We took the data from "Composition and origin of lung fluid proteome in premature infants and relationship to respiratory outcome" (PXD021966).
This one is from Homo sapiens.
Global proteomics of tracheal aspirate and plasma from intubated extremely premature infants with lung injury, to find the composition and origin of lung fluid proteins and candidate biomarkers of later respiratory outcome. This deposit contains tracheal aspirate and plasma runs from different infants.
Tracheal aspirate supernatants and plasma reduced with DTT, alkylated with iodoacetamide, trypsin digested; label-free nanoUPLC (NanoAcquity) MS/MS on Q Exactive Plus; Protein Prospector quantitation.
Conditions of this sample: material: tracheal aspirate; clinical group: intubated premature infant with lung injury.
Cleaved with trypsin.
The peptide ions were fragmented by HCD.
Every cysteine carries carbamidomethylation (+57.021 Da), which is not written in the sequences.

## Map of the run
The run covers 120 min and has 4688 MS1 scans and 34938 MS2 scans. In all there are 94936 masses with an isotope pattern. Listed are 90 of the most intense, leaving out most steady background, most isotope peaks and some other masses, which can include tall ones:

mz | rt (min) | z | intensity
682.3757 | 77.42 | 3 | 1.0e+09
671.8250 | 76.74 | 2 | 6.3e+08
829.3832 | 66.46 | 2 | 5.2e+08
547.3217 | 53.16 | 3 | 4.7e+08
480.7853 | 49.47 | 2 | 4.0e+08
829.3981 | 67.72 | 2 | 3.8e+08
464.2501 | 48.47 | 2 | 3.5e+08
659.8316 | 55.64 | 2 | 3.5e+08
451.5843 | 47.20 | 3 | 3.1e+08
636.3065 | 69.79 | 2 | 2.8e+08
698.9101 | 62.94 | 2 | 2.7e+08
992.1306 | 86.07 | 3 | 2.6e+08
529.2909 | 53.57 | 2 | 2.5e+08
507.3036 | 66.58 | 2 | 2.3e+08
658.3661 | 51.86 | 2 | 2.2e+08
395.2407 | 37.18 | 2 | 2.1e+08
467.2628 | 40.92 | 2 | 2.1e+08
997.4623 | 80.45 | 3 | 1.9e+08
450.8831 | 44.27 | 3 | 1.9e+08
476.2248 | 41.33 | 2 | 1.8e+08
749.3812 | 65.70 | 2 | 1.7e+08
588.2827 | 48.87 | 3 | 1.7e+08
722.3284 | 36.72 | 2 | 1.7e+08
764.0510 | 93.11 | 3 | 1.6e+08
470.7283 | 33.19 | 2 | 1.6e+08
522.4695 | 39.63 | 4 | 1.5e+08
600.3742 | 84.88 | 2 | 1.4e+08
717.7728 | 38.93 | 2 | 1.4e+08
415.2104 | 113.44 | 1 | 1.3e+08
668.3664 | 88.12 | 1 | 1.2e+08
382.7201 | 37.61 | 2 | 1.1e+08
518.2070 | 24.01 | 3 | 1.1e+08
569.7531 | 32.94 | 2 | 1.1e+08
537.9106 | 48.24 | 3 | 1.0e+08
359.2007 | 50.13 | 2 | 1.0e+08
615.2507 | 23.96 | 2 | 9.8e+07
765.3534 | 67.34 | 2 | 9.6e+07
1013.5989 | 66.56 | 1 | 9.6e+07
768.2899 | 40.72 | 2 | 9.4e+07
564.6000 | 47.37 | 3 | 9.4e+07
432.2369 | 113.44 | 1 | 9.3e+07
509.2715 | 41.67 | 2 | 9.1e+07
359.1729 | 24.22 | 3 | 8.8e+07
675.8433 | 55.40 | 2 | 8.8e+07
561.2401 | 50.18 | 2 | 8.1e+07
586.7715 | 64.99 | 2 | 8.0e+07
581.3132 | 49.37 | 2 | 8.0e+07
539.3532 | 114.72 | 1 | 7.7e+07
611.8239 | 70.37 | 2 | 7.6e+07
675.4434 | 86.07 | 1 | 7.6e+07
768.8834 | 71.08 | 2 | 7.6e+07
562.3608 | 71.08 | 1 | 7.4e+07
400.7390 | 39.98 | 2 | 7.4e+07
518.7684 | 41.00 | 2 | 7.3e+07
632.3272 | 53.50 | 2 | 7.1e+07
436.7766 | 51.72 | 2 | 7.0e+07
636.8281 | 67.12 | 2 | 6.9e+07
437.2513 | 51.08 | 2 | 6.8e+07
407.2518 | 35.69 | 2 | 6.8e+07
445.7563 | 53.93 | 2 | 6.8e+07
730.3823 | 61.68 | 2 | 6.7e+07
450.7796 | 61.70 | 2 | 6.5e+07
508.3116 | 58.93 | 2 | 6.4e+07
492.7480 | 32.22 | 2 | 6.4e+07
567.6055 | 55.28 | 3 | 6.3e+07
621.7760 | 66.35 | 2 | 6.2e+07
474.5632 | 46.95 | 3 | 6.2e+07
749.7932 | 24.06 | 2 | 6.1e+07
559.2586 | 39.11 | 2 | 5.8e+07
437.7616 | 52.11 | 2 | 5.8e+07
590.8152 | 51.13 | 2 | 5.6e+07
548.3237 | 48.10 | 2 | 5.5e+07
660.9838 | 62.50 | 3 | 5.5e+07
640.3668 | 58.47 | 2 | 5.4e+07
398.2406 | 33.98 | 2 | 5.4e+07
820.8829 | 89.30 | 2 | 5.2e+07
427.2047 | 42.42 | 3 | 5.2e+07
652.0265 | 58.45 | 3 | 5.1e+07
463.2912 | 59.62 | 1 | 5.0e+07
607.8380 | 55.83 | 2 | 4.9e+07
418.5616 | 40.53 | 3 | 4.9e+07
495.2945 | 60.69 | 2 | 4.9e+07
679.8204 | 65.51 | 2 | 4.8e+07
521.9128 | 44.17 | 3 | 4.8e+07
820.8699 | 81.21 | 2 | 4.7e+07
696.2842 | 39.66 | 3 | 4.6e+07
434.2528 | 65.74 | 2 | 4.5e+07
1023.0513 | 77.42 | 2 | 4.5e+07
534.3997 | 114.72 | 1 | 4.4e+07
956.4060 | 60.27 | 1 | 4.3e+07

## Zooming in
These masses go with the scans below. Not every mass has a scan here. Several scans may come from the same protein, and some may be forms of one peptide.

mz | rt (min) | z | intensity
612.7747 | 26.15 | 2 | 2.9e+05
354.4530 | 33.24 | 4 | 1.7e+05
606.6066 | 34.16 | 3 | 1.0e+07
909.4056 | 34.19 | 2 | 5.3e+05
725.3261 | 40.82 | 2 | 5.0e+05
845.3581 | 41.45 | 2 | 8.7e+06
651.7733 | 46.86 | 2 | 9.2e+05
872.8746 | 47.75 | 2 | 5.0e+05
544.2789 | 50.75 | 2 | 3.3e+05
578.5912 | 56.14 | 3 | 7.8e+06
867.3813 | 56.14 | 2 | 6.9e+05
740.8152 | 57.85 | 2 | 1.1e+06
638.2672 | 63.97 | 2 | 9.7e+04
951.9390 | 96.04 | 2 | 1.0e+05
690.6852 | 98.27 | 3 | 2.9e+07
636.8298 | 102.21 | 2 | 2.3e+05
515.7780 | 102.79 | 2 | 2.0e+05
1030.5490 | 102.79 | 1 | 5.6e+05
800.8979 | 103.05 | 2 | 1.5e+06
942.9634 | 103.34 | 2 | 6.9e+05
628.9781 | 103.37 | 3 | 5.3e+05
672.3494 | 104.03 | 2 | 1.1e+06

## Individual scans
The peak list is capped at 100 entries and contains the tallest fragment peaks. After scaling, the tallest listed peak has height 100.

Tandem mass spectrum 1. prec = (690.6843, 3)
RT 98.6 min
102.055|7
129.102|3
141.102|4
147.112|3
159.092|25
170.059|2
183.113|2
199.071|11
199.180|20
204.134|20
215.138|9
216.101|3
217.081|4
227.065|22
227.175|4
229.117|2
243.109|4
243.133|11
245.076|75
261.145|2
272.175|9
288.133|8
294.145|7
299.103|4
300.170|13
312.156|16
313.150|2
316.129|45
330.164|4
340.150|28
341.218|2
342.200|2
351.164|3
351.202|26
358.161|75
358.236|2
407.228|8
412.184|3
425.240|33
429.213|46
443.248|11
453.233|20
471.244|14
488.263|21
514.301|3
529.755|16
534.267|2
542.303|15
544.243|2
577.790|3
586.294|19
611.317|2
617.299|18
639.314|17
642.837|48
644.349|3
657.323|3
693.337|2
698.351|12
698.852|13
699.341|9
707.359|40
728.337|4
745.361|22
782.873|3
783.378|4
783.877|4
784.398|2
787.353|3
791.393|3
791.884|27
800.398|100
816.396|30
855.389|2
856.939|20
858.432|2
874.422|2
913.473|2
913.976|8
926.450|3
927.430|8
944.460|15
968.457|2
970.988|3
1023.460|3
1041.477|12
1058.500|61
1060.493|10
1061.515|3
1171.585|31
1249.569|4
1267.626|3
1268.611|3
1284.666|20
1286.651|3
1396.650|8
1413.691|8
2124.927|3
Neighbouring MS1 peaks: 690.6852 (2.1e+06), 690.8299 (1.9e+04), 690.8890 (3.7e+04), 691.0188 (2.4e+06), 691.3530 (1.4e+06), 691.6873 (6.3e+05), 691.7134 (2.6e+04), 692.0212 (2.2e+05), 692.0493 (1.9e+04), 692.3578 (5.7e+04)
Peaks accounted for: 147.11 is y1; 204.13 is y2; 351.20 is y3; 488.26 is y4; 617.30 is y5; 745.36 is y6; 816.40 is y7; 944.46 is y8; 1058.50 is y9; 529.76 is y9++; 1171.59 is y10; 586.29 is y10++; 1284.67 is y11; 642.84 is y11++; 707.36 is y12++; 800.40 is y13++; 856.94 is y14++; 970.99 is y16++; 245.08 is b2; 358.16 is b3; 471.24 is b4; 657.32 is b5; 129.10 is y1-H2O; 728.34 is y6-NH3; 926.45 is y8-H2O; 927.43 is y8-NH3; 1041.48 is y9-NH3; 698.35 is y12-H2O++; 698.85 is y12-NH3++; 791.39 is y13-H2O++; 791.88 is y13-NH3++; 227.07 is b2-H2O; 340.15 is b3-H2O; 453.23 is b4-H2O; 639.31 is b5-H2O; 102.06 is a1; 217.08 is a2; 330.16 is a3; 443.25 is a4; 199.18 is internal LI-CO; 215.14 is internal EL-CO; 227.18 is internal LI; 229.12 is internal DL; 243.11 is internal NQ; 243.13 is internal EL; 272.18 is internal IW-CO; 288.13 is internal WE-CO; 300.17 is internal IW; 316.13 is internal WE; 341.22 is internal LLN; 342.20 is internal DLI; 429.21 is internal IWE; 159.09 is Imm-W
Top candidate: EDLIWELLNQAQEHFGK (0.99)

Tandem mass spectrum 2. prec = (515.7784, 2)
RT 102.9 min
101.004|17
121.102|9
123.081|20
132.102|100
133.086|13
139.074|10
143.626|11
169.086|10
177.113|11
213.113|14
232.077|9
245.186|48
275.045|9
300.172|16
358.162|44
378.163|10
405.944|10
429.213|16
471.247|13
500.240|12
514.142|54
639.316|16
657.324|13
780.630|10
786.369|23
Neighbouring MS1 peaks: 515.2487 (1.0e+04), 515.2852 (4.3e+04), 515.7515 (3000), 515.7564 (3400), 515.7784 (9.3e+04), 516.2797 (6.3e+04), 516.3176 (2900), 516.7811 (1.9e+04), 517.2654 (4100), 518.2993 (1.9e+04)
Compared with scan 1, this peptide measures about 1039.49 Da lighter. The peaks in common include that scan's b3, b4 and b5. Shifted by that mass: scan 1's y10 to 132.10 (y1 here).
Peaks accounted for: 132.10 is y1; 245.19 is y2; 358.16 is b3; 471.25 is b4; 657.32 is b5; 786.37 is b6; 639.32 is b5-H2O; 300.17 is internal IW; 429.21 is internal IWE
Top candidate: EDLIWELL (0.99)

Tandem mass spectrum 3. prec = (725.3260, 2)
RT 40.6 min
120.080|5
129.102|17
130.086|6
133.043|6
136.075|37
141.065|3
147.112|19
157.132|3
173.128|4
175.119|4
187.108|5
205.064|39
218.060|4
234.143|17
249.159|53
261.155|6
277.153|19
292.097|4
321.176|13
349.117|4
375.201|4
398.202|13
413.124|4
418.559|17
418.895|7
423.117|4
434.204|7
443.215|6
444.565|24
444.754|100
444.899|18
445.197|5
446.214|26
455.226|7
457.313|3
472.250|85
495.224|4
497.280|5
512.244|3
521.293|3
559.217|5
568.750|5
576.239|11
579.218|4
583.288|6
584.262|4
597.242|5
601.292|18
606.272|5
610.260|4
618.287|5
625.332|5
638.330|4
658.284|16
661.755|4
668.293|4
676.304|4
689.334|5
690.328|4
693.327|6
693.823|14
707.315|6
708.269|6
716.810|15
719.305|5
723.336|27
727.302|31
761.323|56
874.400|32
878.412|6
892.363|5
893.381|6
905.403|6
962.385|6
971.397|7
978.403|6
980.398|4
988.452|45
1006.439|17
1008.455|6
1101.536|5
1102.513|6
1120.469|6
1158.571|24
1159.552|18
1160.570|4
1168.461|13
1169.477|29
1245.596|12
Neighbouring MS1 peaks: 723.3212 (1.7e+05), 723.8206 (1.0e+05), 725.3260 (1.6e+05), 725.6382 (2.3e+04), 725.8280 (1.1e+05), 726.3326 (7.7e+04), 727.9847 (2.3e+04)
Peaks accounted for: 147.11 is y1; 261.16 is y2; 375.20 is y3; 472.25 is y4; 601.29 is y5; 761.32 is y6; 874.40 is y7; 988.45 is y8; 1101.54 is y9; 1158.57 is y10; 1245.60 is y11; 205.06 is b2; 292.10 is b3; 349.12 is b4; 576.24 is b6; 689.33 is b7; 978.40 is b9; 129.10 is y1-H2O; 130.09 is y1-NH3; 455.23 is y4-NH3; 583.29 is y5-H2O; 584.26 is y5-NH3; 141.07 is b2-CH4SO; 398.20 is b5-CH4SO; 512.24 is b6-CH4SO; 559.22 is b6-NH3; 625.33 is b7-CH4SO; 693.33 is parent-CH4SO++; 716.81 is parent-NH3++; 133.04 is Imm-C(cam)
Top candidate: M[Oxidation]GSGLNLCEPNNK (0.99)

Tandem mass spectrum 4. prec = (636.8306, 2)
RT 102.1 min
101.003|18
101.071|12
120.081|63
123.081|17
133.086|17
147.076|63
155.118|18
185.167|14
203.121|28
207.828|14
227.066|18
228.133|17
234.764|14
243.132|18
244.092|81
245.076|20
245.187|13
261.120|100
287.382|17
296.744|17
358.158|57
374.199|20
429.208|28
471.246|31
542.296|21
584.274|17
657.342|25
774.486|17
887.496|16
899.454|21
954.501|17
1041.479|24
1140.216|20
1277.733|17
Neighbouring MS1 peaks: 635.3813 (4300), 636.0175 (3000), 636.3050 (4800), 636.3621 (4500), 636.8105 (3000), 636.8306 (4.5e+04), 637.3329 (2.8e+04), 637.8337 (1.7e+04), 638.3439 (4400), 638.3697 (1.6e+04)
Relative to scan 2, the neutral mass is about 242.10 Da heavier. Shared peaks include scan 2's b3 and b4. Moved by the same mass: scan 2's y1 to 374.20 (y3 here).
Peaks accounted for: 147.08 is y1; 261.12 is y2; 374.20 is y3; 245.08 is b2; 358.16 is b3; 471.25 is b4; 899.45 is b7; 244.09 is y2-NH3; 227.07 is b2-H2O; 228.13 is internal LN; 243.13 is internal EL; 542.30 is internal LIWE; 101.07 is Imm-Q
Top candidate: EDLIWELLNQ (0.99)

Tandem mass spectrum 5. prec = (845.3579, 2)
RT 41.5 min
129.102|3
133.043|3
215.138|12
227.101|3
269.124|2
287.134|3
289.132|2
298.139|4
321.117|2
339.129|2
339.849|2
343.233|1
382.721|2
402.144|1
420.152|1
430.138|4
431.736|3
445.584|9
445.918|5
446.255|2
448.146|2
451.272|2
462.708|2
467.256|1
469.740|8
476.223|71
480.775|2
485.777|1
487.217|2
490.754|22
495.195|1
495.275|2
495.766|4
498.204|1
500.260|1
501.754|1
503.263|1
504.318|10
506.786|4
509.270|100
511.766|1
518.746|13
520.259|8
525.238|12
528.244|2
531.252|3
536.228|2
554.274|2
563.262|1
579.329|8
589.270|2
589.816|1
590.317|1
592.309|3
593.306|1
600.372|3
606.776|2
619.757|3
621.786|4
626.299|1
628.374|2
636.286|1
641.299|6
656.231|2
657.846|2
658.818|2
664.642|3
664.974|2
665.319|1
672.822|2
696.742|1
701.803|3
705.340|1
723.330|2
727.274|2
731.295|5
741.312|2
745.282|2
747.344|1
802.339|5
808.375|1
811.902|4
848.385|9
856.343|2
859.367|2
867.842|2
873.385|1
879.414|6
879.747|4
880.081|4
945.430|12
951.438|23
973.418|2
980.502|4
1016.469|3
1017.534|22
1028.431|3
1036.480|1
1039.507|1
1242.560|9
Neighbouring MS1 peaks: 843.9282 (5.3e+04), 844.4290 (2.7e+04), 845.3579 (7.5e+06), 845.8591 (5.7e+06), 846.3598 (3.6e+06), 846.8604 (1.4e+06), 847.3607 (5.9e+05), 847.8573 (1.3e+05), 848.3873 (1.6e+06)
Peaks accounted for: 215.14 is y2; 343.23 is y3; 503.26 is y4; 848.39 is y7; 945.43 is y8; 1016.47 is y9; 1242.56 is y11; 621.79 is y11++; 701.80 is y12++; 448.15 is b4; 745.28 is b7; 430.14 is b4-H2O; 656.23 is b6-H2O; 727.27 is b7-H2O; 420.15 is a4; 133.04 is Imm-C(cam)
Top candidate: EGTCPEAPTDECKPV (0.90)

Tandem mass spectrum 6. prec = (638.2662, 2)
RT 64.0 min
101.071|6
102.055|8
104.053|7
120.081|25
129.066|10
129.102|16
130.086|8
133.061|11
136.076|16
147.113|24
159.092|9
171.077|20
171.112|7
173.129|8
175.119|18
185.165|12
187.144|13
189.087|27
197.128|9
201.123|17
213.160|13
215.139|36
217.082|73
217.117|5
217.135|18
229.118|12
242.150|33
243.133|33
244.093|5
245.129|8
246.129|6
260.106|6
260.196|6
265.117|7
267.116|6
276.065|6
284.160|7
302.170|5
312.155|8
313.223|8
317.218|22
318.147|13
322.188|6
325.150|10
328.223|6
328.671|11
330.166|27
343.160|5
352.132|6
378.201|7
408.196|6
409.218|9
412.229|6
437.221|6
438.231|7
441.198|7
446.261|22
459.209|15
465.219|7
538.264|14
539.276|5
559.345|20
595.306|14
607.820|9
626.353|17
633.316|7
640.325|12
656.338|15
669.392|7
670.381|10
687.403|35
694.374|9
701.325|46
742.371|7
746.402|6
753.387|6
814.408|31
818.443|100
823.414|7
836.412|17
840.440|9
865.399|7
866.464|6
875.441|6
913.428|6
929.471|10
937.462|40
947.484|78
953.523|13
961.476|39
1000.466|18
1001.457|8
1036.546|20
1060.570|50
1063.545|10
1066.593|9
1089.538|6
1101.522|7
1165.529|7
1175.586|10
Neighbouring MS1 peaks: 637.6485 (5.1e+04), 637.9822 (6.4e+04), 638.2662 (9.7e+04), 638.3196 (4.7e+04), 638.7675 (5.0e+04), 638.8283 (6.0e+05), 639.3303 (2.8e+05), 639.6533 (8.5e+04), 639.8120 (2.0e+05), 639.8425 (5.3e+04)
Peaks accounted for: 175.12 is y1; 322.19 is y2; 595.31 is y4; 742.37 is y5; 913.43 is y7; 1000.47 is y8; 276.07 is b2; 120.08 is Imm-F
Top candidate: DCSGNFCLFR (0.80)

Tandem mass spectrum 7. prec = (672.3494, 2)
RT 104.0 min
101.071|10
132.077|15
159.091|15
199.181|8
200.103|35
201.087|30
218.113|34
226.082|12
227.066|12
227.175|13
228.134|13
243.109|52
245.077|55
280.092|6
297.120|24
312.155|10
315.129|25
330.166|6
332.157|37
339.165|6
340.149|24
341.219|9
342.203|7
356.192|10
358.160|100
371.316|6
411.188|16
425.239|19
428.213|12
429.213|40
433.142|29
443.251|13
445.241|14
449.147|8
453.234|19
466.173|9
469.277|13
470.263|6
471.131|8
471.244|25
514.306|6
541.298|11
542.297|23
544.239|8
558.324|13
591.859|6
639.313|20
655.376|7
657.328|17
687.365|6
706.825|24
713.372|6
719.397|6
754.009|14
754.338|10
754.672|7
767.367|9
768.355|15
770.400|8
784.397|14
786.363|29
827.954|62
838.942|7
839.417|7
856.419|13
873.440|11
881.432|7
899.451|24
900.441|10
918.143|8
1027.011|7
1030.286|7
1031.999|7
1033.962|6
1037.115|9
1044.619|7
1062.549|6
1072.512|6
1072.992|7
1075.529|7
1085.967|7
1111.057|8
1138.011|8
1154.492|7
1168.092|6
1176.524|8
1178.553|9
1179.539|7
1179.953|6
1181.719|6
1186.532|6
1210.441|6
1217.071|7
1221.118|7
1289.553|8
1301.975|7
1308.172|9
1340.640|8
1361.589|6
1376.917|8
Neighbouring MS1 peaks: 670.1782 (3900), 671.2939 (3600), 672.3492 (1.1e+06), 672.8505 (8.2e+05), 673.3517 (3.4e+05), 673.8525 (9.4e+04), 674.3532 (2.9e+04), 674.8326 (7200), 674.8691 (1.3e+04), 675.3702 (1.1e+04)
Compared with scan 4, this peptide measures about 71.04 Da heavier. The peaks in common include scan 4's b2, b3, b4 and b7. Moved by the same mass: that scan's y1 to 218.11 (y2 here), y2 to 332.16 (y3 here), y3 to 445.24 (y4 here).
Peaks accounted for: 218.11 is y2; 332.16 is y3; 445.24 is y4; 558.32 is y5; 687.37 is y6; 873.44 is y7; 245.08 is b2; 358.16 is b3; 471.24 is b4; 657.33 is b5; 786.36 is b6; 899.45 is b7; 200.10 is y2-H2O; 201.09 is y2-NH3; 315.13 is y3-NH3; 428.21 is y4-NH3; 541.30 is y5-NH3; 856.42 is y7-NH3; 227.07 is b2-H2O; 340.15 is b3-H2O; 453.23 is b4-H2O; 639.31 is b5-H2O; 768.36 is b6-H2O; 881.43 is b7-H2O; 330.17 is a3; 443.25 is a4; 199.18 is internal LI-CO; 227.18 is internal LI; 228.13 is internal LN; 243.11 is internal NQ; 341.22 is internal LLN; 342.20 is internal DLI; 356.19 is internal LNQ; 429.21 is internal IWE; 469.28 is internal LLNQ; 470.26 is internal ELLN; 542.30 is internal LIWE; 101.07 is Imm-Q; 159.09 is Imm-W
Top candidate: EDLIWELLNQA (0.99)

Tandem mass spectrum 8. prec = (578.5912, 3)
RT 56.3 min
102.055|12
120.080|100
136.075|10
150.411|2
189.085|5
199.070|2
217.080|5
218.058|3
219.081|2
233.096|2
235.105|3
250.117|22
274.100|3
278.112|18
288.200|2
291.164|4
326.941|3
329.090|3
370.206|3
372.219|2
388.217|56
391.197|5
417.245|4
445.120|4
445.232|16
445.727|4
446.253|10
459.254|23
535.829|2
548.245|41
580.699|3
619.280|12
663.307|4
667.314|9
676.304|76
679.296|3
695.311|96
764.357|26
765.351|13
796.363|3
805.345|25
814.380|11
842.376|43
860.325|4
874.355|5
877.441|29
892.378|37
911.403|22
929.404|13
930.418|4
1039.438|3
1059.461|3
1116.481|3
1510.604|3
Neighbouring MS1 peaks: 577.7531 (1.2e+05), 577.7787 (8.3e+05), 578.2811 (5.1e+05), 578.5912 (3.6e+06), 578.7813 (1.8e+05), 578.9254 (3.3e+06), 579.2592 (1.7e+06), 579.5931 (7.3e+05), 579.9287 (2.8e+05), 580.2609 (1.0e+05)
Peaks accounted for: 291.16 is y3; 388.22 is y4; 459.25 is y5; 619.28 is y6; 676.30 is y7; 805.35 is y8; 892.38 is y9; 1039.44 is y10; 548.25 is b4; 695.31 is b5; 842.38 is b6; 929.40 is b7; 370.21 is y4-H2O; 911.40 is b7-H2O; 667.31 is a5; 814.38 is a6; 189.09 is internal SE-CO; 199.07 is internal SE-H2O; 217.08 is internal SE; 218.06 is internal GC; 235.11 is internal FS; 274.10 is internal SEG; 102.06 is Imm-E; 120.08 is Imm-F
Top candidate: RFDEFFSEGCAPGSK (0.99)

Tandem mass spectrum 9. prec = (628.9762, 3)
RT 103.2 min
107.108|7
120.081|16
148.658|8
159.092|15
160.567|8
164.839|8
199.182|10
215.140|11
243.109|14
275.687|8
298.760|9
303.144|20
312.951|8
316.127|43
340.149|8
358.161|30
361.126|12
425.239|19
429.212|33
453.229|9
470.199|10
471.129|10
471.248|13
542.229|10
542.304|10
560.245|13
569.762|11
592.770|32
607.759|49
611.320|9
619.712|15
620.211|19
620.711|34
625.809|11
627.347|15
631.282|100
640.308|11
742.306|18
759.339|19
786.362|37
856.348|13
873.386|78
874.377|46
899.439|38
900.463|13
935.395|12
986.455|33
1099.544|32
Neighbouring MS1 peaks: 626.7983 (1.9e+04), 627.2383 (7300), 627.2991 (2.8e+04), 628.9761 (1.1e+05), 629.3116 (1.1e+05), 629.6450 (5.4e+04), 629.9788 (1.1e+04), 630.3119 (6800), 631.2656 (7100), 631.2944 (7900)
Relative to scan 1, this peptide measures about 185.12 Da lighter. Recurring here: that scan's b3 and b4. Moved by the same mass: that scan's y4 to 303.14 (y2 here), y6 to 560.25 (y4 here), y7 to 631.28 (y5 here), y8 to 759.34 (y6 here), y9 to 873.39 (y7 here).
Peaks accounted for: 303.14 is y2; 560.25 is y4; 631.28 is y5; 759.34 is y6; 873.39 is y7; 986.46 is y8; 1099.54 is y9; 358.16 is b3; 471.25 is b4; 786.36 is b6; 899.44 is b7; 542.23 is y4-H2O; 742.31 is y6-NH3; 856.35 is y7-NH3; 340.15 is b3-H2O; 453.23 is b4-H2O; 243.11 is internal NQ; 316.13 is internal WE; 429.21 is internal IWE; 120.08 is Imm-F; 159.09 is Imm-W
Top candidate: EDLIWELLNQAQEHF (0.99)

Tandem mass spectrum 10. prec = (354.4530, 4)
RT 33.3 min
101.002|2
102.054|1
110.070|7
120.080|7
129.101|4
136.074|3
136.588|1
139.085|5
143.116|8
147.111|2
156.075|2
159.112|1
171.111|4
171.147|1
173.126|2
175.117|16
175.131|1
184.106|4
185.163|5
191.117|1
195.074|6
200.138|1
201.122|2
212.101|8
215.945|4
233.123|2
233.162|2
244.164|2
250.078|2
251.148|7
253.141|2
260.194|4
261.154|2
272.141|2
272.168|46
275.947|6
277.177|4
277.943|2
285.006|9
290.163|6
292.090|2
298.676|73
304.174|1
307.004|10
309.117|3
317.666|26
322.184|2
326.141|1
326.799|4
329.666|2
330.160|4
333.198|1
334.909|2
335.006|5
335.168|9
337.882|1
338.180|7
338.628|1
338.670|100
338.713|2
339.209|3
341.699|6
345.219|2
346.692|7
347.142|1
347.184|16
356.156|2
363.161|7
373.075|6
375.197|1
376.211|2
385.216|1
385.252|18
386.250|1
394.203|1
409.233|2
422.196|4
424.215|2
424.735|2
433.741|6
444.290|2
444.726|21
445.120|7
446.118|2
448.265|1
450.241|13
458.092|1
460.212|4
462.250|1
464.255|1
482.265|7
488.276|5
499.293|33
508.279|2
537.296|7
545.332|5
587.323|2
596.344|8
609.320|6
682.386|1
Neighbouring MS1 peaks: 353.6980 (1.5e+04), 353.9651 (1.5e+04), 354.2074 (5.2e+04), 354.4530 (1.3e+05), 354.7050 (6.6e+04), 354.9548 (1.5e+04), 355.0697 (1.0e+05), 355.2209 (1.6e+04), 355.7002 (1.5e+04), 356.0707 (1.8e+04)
Peaks accounted for: 175.12 is y1; 345.22 is y3; 444.29 is y4; 545.33 is y5; 682.39 is y6; 341.70 is y6++; 385.22 is y7++; 433.74 is y8++; 251.15 is b2; 322.18 is b3; 450.24 is b4; 376.21 is y7-H2O++; 424.74 is y8-H2O++; 304.17 is b3-H2O; 110.07 is Imm-H
Top candidate: HLAQVPSHTVVAR (0.90)

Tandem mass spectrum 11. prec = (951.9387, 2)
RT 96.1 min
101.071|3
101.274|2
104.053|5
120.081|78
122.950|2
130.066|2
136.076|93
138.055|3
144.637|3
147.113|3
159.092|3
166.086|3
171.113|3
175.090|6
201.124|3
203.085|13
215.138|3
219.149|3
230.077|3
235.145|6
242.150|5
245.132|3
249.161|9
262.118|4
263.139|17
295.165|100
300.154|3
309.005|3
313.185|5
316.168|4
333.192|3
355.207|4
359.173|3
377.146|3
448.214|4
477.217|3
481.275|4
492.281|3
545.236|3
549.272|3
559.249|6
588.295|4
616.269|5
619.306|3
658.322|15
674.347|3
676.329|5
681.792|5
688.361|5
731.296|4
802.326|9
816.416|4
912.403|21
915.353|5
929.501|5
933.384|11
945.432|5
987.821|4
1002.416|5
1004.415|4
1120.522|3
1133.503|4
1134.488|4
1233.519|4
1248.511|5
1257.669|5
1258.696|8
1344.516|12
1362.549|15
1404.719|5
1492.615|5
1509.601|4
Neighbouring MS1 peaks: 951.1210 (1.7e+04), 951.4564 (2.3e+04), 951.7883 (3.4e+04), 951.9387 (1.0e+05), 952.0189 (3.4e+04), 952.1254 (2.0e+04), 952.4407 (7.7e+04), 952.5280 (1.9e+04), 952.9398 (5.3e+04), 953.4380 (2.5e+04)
Peaks accounted for: 295.17 is y2; 245.13 is b2; 359.17 is b3; 545.24 is b5; 616.27 is b6; 731.30 is b7; 802.33 is b8; 933.38 is b9; 1133.50 is b11; 1248.51 is b12; 1362.55 is b14; 1509.60 is b15; 915.35 is b9-H2O; 1002.42 is b10-H2O; 1492.62 is b15-NH3; 175.09 is internal AM-CO; 201.12 is internal SL; 203.09 is internal AM; 230.08 is internal DGG; 235.15 is internal VY-CO; 262.12 is internal GGF; 263.14 is internal VY; 377.15 is internal DGGF; 104.05 is Imm-M; 120.08 is Imm-F; 136.08 is Imm-Y
Top candidate: IMNGEADAMSLDGGFVYI (0.99)

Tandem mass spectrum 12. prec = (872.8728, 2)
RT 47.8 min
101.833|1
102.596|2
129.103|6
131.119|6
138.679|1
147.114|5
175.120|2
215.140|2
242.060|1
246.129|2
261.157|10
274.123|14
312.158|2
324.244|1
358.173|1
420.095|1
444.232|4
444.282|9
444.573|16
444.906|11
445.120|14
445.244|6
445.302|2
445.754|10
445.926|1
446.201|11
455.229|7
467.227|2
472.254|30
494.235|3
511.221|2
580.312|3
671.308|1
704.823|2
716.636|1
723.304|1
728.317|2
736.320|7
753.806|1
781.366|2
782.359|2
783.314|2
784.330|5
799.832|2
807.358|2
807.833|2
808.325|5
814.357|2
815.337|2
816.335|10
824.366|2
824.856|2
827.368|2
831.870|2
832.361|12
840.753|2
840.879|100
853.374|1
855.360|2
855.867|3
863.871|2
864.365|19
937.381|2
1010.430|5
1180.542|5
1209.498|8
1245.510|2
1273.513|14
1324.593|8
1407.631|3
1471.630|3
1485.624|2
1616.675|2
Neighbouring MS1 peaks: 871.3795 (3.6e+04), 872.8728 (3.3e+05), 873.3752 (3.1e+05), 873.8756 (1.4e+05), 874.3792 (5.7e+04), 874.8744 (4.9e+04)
Relative to scan 3, this peptide measures about 295.09 Da heavier. Shared peaks include that scan's y1, y2 and y4. Shifted by that mass: scan 3's b9 to 1273.51 (b11 here).
Peaks accounted for: 147.11 is y1; 261.16 is y2; 472.25 is y4; 783.31 is y6; 1010.43 is y8; 1180.54 is y10; 1324.59 is y12; 1471.63 is y13; 736.32 is y13++; 816.34 is y14++; 274.12 is b2; 1273.51 is b11; 129.10 is y1-H2O; 358.17 is y3-NH3; 455.23 is y4-NH3; 1407.63 is y13-CH4SO; 807.83 is y14-NH3++; 1209.50 is b11-CH4SO; 246.13 is a2; 1245.51 is a11; 840.88 is parent-CH4SO++; 863.87 is parent-H2O++; 864.37 is parent-NH3++
Top candidate: LCM[Oxidation]GSGLNLCEPNNK plus a sodium ion in place of a proton (+21.982 Da), site not determined (0.90)

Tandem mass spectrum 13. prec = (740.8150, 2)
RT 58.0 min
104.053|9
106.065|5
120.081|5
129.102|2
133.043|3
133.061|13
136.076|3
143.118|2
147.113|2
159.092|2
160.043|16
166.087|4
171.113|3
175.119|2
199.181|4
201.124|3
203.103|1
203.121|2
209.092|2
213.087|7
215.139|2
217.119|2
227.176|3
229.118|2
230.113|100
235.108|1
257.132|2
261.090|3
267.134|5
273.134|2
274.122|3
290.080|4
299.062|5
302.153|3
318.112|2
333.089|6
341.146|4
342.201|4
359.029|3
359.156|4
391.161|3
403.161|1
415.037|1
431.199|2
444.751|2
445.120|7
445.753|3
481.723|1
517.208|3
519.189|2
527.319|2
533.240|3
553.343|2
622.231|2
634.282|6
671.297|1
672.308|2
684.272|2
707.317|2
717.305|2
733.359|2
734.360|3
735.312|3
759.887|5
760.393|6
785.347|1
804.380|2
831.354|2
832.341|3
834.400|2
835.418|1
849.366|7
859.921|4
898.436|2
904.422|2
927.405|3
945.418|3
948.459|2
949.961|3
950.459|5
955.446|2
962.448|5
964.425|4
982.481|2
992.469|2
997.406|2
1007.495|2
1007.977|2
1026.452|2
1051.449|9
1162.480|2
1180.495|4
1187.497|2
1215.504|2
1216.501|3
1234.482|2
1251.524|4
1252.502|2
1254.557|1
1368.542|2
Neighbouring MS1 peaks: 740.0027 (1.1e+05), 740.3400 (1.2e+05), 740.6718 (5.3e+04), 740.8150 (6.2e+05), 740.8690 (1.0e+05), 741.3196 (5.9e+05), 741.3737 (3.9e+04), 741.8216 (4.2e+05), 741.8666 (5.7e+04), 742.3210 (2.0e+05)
Peaks accounted for: 133.06 is y1; 230.11 is y2; 359.16 is y3; 519.19 is y4; 274.12 is b2; 622.23 is b6; 735.31 is b7; 849.37 is b8; 962.45 is b9; 1251.52 is b11; 213.09 is y2-NH3; 341.15 is y3-H2O; 717.31 is b7-H2O; 831.35 is b8-H2O; 832.34 is b8-NH3; 945.42 is b9-NH3; 1234.48 is b11-NH3; 707.32 is a7; 143.12 is internal GL-CO; 171.11 is internal GL; 290.08 is internal CE; 517.21 is internal NLCE; 104.05 is Imm-M; 133.04 is Imm-C(cam)
Top candidate: LCM[Oxidation]GSGLNLCEPN (0.99)

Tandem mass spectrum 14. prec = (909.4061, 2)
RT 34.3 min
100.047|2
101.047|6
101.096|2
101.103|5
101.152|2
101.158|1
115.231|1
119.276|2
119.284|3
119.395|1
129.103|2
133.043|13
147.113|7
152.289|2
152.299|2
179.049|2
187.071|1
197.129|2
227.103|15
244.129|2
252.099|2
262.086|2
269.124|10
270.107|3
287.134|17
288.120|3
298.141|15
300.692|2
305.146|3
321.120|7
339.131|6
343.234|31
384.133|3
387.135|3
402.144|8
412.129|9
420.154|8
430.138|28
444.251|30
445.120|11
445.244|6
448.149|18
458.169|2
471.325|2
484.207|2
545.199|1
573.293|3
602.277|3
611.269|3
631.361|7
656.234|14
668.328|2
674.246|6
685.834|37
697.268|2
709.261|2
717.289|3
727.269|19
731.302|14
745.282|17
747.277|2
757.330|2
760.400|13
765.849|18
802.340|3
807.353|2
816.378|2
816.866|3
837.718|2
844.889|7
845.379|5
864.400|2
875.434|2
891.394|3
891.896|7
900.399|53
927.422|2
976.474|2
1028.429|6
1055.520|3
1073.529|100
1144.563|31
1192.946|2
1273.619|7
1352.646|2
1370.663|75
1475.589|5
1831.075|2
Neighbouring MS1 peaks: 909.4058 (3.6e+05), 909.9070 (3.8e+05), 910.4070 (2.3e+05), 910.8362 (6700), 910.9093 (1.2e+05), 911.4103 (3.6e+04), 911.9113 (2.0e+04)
Compared with scan 5, this peptide measures about 128.10 Da heavier. The peaks in common include that scan's b4 and b7. Moved by the same mass: that scan's y2 to 343.23 (y3 here), y3 to 471.33 (y4 here), y4 to 631.36 (y5 here), y7 to 976.47 (y8 here), y8 to 1073.53 (y9 here).
Peaks accounted for: 147.11 is y1; 343.23 is y3; 471.33 is y4; 631.36 is y5; 760.40 is y6; 875.43 is y7; 976.47 is y8; 1073.53 is y9; 1144.56 is y10; 1273.62 is y11; 1370.66 is y12; 685.83 is y12++; 765.85 is y13++; 816.38 is y14++; 844.89 is y15++; 187.07 is b2; 288.12 is b3; 448.15 is b4; 545.20 is b5; 674.25 is b6; 745.28 is b7; 1475.59 is b13; 129.10 is y1-H2O; 1055.52 is y9-H2O; 1352.65 is y12-H2O; 757.33 is y13-NH3++; 270.11 is b3-H2O; 430.14 is b4-H2O; 656.23 is b6-H2O; 727.27 is b7-H2O; 420.15 is a4; 717.29 is a7; 900.40 is parent-H2O++; 197.13 is internal PV; 227.10 is internal PE; 262.09 is internal TC; 298.14 is internal PEA; 387.14 is internal CPE; 458.17 is internal CPEA; 611.27 is internal PEAPTD; 731.30 is internal PTDECK; 133.04 is Imm-C(cam)
Top candidate: EGTCPEAPTDECKPVK (0.99)

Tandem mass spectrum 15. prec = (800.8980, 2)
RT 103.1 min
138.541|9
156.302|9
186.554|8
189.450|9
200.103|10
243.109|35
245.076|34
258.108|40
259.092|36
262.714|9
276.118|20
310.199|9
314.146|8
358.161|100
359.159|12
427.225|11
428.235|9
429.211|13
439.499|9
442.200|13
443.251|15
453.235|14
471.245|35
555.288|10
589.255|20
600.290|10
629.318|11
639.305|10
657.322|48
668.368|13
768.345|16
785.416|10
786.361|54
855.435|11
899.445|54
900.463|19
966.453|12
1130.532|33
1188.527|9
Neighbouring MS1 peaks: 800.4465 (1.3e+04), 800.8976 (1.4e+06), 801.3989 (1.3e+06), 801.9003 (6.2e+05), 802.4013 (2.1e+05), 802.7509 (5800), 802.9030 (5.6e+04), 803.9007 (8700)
Against scan 7, this peptide measures about 257.10 Da heavier. Shared peaks include that scan's b2, b3, b4, b5, b6 and b7. Shifted by that mass: scan 7's y3 to 589.26 (y5 here), y7 to 1130.53 (y9 here).
Peaks accounted for: 276.12 is y2; 589.26 is y5; 1130.53 is y9; 245.08 is b2; 358.16 is b3; 471.25 is b4; 657.32 is b5; 786.36 is b6; 899.45 is b7; 258.11 is y2-H2O; 259.09 is y2-NH3; 453.24 is b4-H2O; 639.31 is b5-H2O; 768.35 is b6-H2O; 443.25 is a4; 200.10 is internal QA; 243.11 is internal NQ; 314.15 is internal NQA; 427.23 is internal LNQA; 429.21 is internal IWE; 442.20 is internal NQAQ
Top candidate: EDLIWELLNQAQE (0.99)

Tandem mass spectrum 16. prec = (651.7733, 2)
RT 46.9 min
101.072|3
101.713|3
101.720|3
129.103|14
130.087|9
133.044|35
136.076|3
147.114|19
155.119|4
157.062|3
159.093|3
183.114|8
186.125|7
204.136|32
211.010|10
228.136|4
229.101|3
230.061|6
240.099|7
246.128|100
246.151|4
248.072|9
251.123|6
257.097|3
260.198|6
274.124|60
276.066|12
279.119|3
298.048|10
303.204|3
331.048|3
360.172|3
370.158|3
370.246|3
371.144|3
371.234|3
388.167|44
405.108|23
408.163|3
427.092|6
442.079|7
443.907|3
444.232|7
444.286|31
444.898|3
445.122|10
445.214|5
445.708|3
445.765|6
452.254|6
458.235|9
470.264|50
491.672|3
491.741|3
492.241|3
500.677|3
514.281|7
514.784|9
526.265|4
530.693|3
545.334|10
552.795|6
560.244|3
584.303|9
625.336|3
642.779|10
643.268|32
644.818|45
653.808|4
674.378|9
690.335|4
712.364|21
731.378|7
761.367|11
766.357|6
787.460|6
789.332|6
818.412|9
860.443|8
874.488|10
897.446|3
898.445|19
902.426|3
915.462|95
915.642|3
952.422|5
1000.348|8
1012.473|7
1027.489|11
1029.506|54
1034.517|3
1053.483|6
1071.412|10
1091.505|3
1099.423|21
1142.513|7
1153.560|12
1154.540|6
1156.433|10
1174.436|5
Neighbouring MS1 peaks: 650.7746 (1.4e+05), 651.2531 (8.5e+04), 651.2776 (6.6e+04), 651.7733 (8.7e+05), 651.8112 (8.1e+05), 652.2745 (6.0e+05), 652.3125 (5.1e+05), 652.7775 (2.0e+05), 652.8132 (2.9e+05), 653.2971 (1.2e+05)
Peaks accounted for: none made
Top candidate: unassigned

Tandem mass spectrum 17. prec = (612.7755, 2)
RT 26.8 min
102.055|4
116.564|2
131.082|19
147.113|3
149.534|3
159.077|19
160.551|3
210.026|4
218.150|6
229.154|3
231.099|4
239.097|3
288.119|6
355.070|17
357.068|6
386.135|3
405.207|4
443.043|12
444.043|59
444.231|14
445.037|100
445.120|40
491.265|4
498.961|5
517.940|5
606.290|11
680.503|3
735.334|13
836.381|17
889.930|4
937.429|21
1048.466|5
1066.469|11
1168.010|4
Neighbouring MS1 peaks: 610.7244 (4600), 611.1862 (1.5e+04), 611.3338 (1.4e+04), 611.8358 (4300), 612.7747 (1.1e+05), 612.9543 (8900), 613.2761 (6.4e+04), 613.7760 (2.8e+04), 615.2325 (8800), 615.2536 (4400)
Peaks accounted for: 147.11 is y1; 218.15 is y2; 491.27 is y4; 606.29 is y5; 735.33 is y6; 836.38 is y7; 937.43 is y8; 1066.47 is y9; 159.08 is b2; 288.12 is b3; 1048.47 is y9-H2O; 131.08 is a2; 102.06 is Imm-E
Top candidate: SAETTEDCIAK (0.99)

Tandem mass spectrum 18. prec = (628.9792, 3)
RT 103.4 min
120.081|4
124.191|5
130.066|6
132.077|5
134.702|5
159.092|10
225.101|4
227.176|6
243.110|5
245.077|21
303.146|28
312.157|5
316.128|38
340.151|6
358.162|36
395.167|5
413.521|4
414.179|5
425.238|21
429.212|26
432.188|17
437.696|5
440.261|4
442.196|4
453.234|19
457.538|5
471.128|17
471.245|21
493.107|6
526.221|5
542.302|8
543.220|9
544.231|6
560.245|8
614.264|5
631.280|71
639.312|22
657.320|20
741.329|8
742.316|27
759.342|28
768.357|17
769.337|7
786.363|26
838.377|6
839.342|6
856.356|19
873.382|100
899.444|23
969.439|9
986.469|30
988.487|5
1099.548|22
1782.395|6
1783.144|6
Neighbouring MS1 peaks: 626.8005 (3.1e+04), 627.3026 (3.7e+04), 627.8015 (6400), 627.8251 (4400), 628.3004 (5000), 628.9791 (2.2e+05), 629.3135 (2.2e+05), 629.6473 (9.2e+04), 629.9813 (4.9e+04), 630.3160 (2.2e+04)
The same precursor as scan 9 and at about the same time. The peaks in common include scan 9's b7, y2, y4, y5, y6, y7, y8 and y9.
Peaks accounted for: 303.15 is y2; 432.19 is y3; 560.25 is y4; 631.28 is y5; 759.34 is y6; 873.38 is y7; 986.47 is y8; 1099.55 is y9; 245.08 is b2; 358.16 is b3; 471.25 is b4; 657.32 is b5; 786.36 is b6; 899.44 is b7; 414.18 is y3-H2O; 543.22 is y4-NH3; 614.26 is y5-NH3; 741.33 is y6-H2O; 742.32 is y6-NH3; 856.36 is y7-NH3; 969.44 is y8-NH3; 340.15 is b3-H2O; 453.23 is b4-H2O; 639.31 is b5-H2O; 768.36 is b6-H2O; 227.18 is internal LI; 243.11 is internal NQ; 316.13 is internal WE; 395.17 is internal QEH; 429.21 is internal IWE; 120.08 is Imm-F; 159.09 is Imm-W
Top candidate: EDLIWELLNQAQEHF (0.99)

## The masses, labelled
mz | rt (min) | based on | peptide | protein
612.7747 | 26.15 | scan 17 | SAETTEDCIAK | TF
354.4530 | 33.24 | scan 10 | HLAQVPSHTVVAR | TF
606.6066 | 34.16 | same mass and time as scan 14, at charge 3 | EGTCPEAPTDECKPVK | TF
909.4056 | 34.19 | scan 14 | EGTCPEAPTDECKPVK | TF
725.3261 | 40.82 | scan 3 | M[Oxidation]GSGLNLCEPNNK | TF
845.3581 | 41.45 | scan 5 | EGTCPEAPTDECKPV | TF
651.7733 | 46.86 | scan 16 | unassigned | -
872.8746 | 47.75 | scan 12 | LCM[Oxidation]GSGLNLCEPNNK + a sodium ion in place of a proton (+21.982 Da) (site open) | TF
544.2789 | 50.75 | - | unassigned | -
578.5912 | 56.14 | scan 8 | RFDEFFSEGCAPGSK | TF
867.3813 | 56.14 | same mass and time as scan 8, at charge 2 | RFDEFFSEGCAPGSK | TF
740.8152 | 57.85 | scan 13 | LCM[Oxidation]GSGLNLCEPN | TF
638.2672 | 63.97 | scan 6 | DCSGNFCLFR (uncertain) | TF, if the peptide is right
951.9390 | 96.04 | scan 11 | IMNGEADAMSLDGGFVYI | TF
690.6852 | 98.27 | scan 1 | EDLIWELLNQAQEHFGK | TF
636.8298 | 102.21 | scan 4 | EDLIWELLNQ | TF
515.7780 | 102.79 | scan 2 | EDLIWELL | TF
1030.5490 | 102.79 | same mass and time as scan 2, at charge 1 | EDLIWELL | TF
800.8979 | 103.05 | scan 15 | EDLIWELLNQAQE | TF
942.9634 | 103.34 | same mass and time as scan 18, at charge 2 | EDLIWELLNQAQEHF | TF
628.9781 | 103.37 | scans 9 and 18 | EDLIWELLNQAQEHF | TF
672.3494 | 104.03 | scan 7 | EDLIWELLNQA | TF

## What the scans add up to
- Scans 1, 2, 3, 4, 5, 7, 8, 9, 10, 11, 12, 13, 14, 15, 17 and 18: 15 peptides of Serotransferrin (TF, P02787). These scans cover residues 261-273, 279-295, 347-362, 389-417, 494-508 and 516-530 of its 698 residues. Scan 6 may belong here too.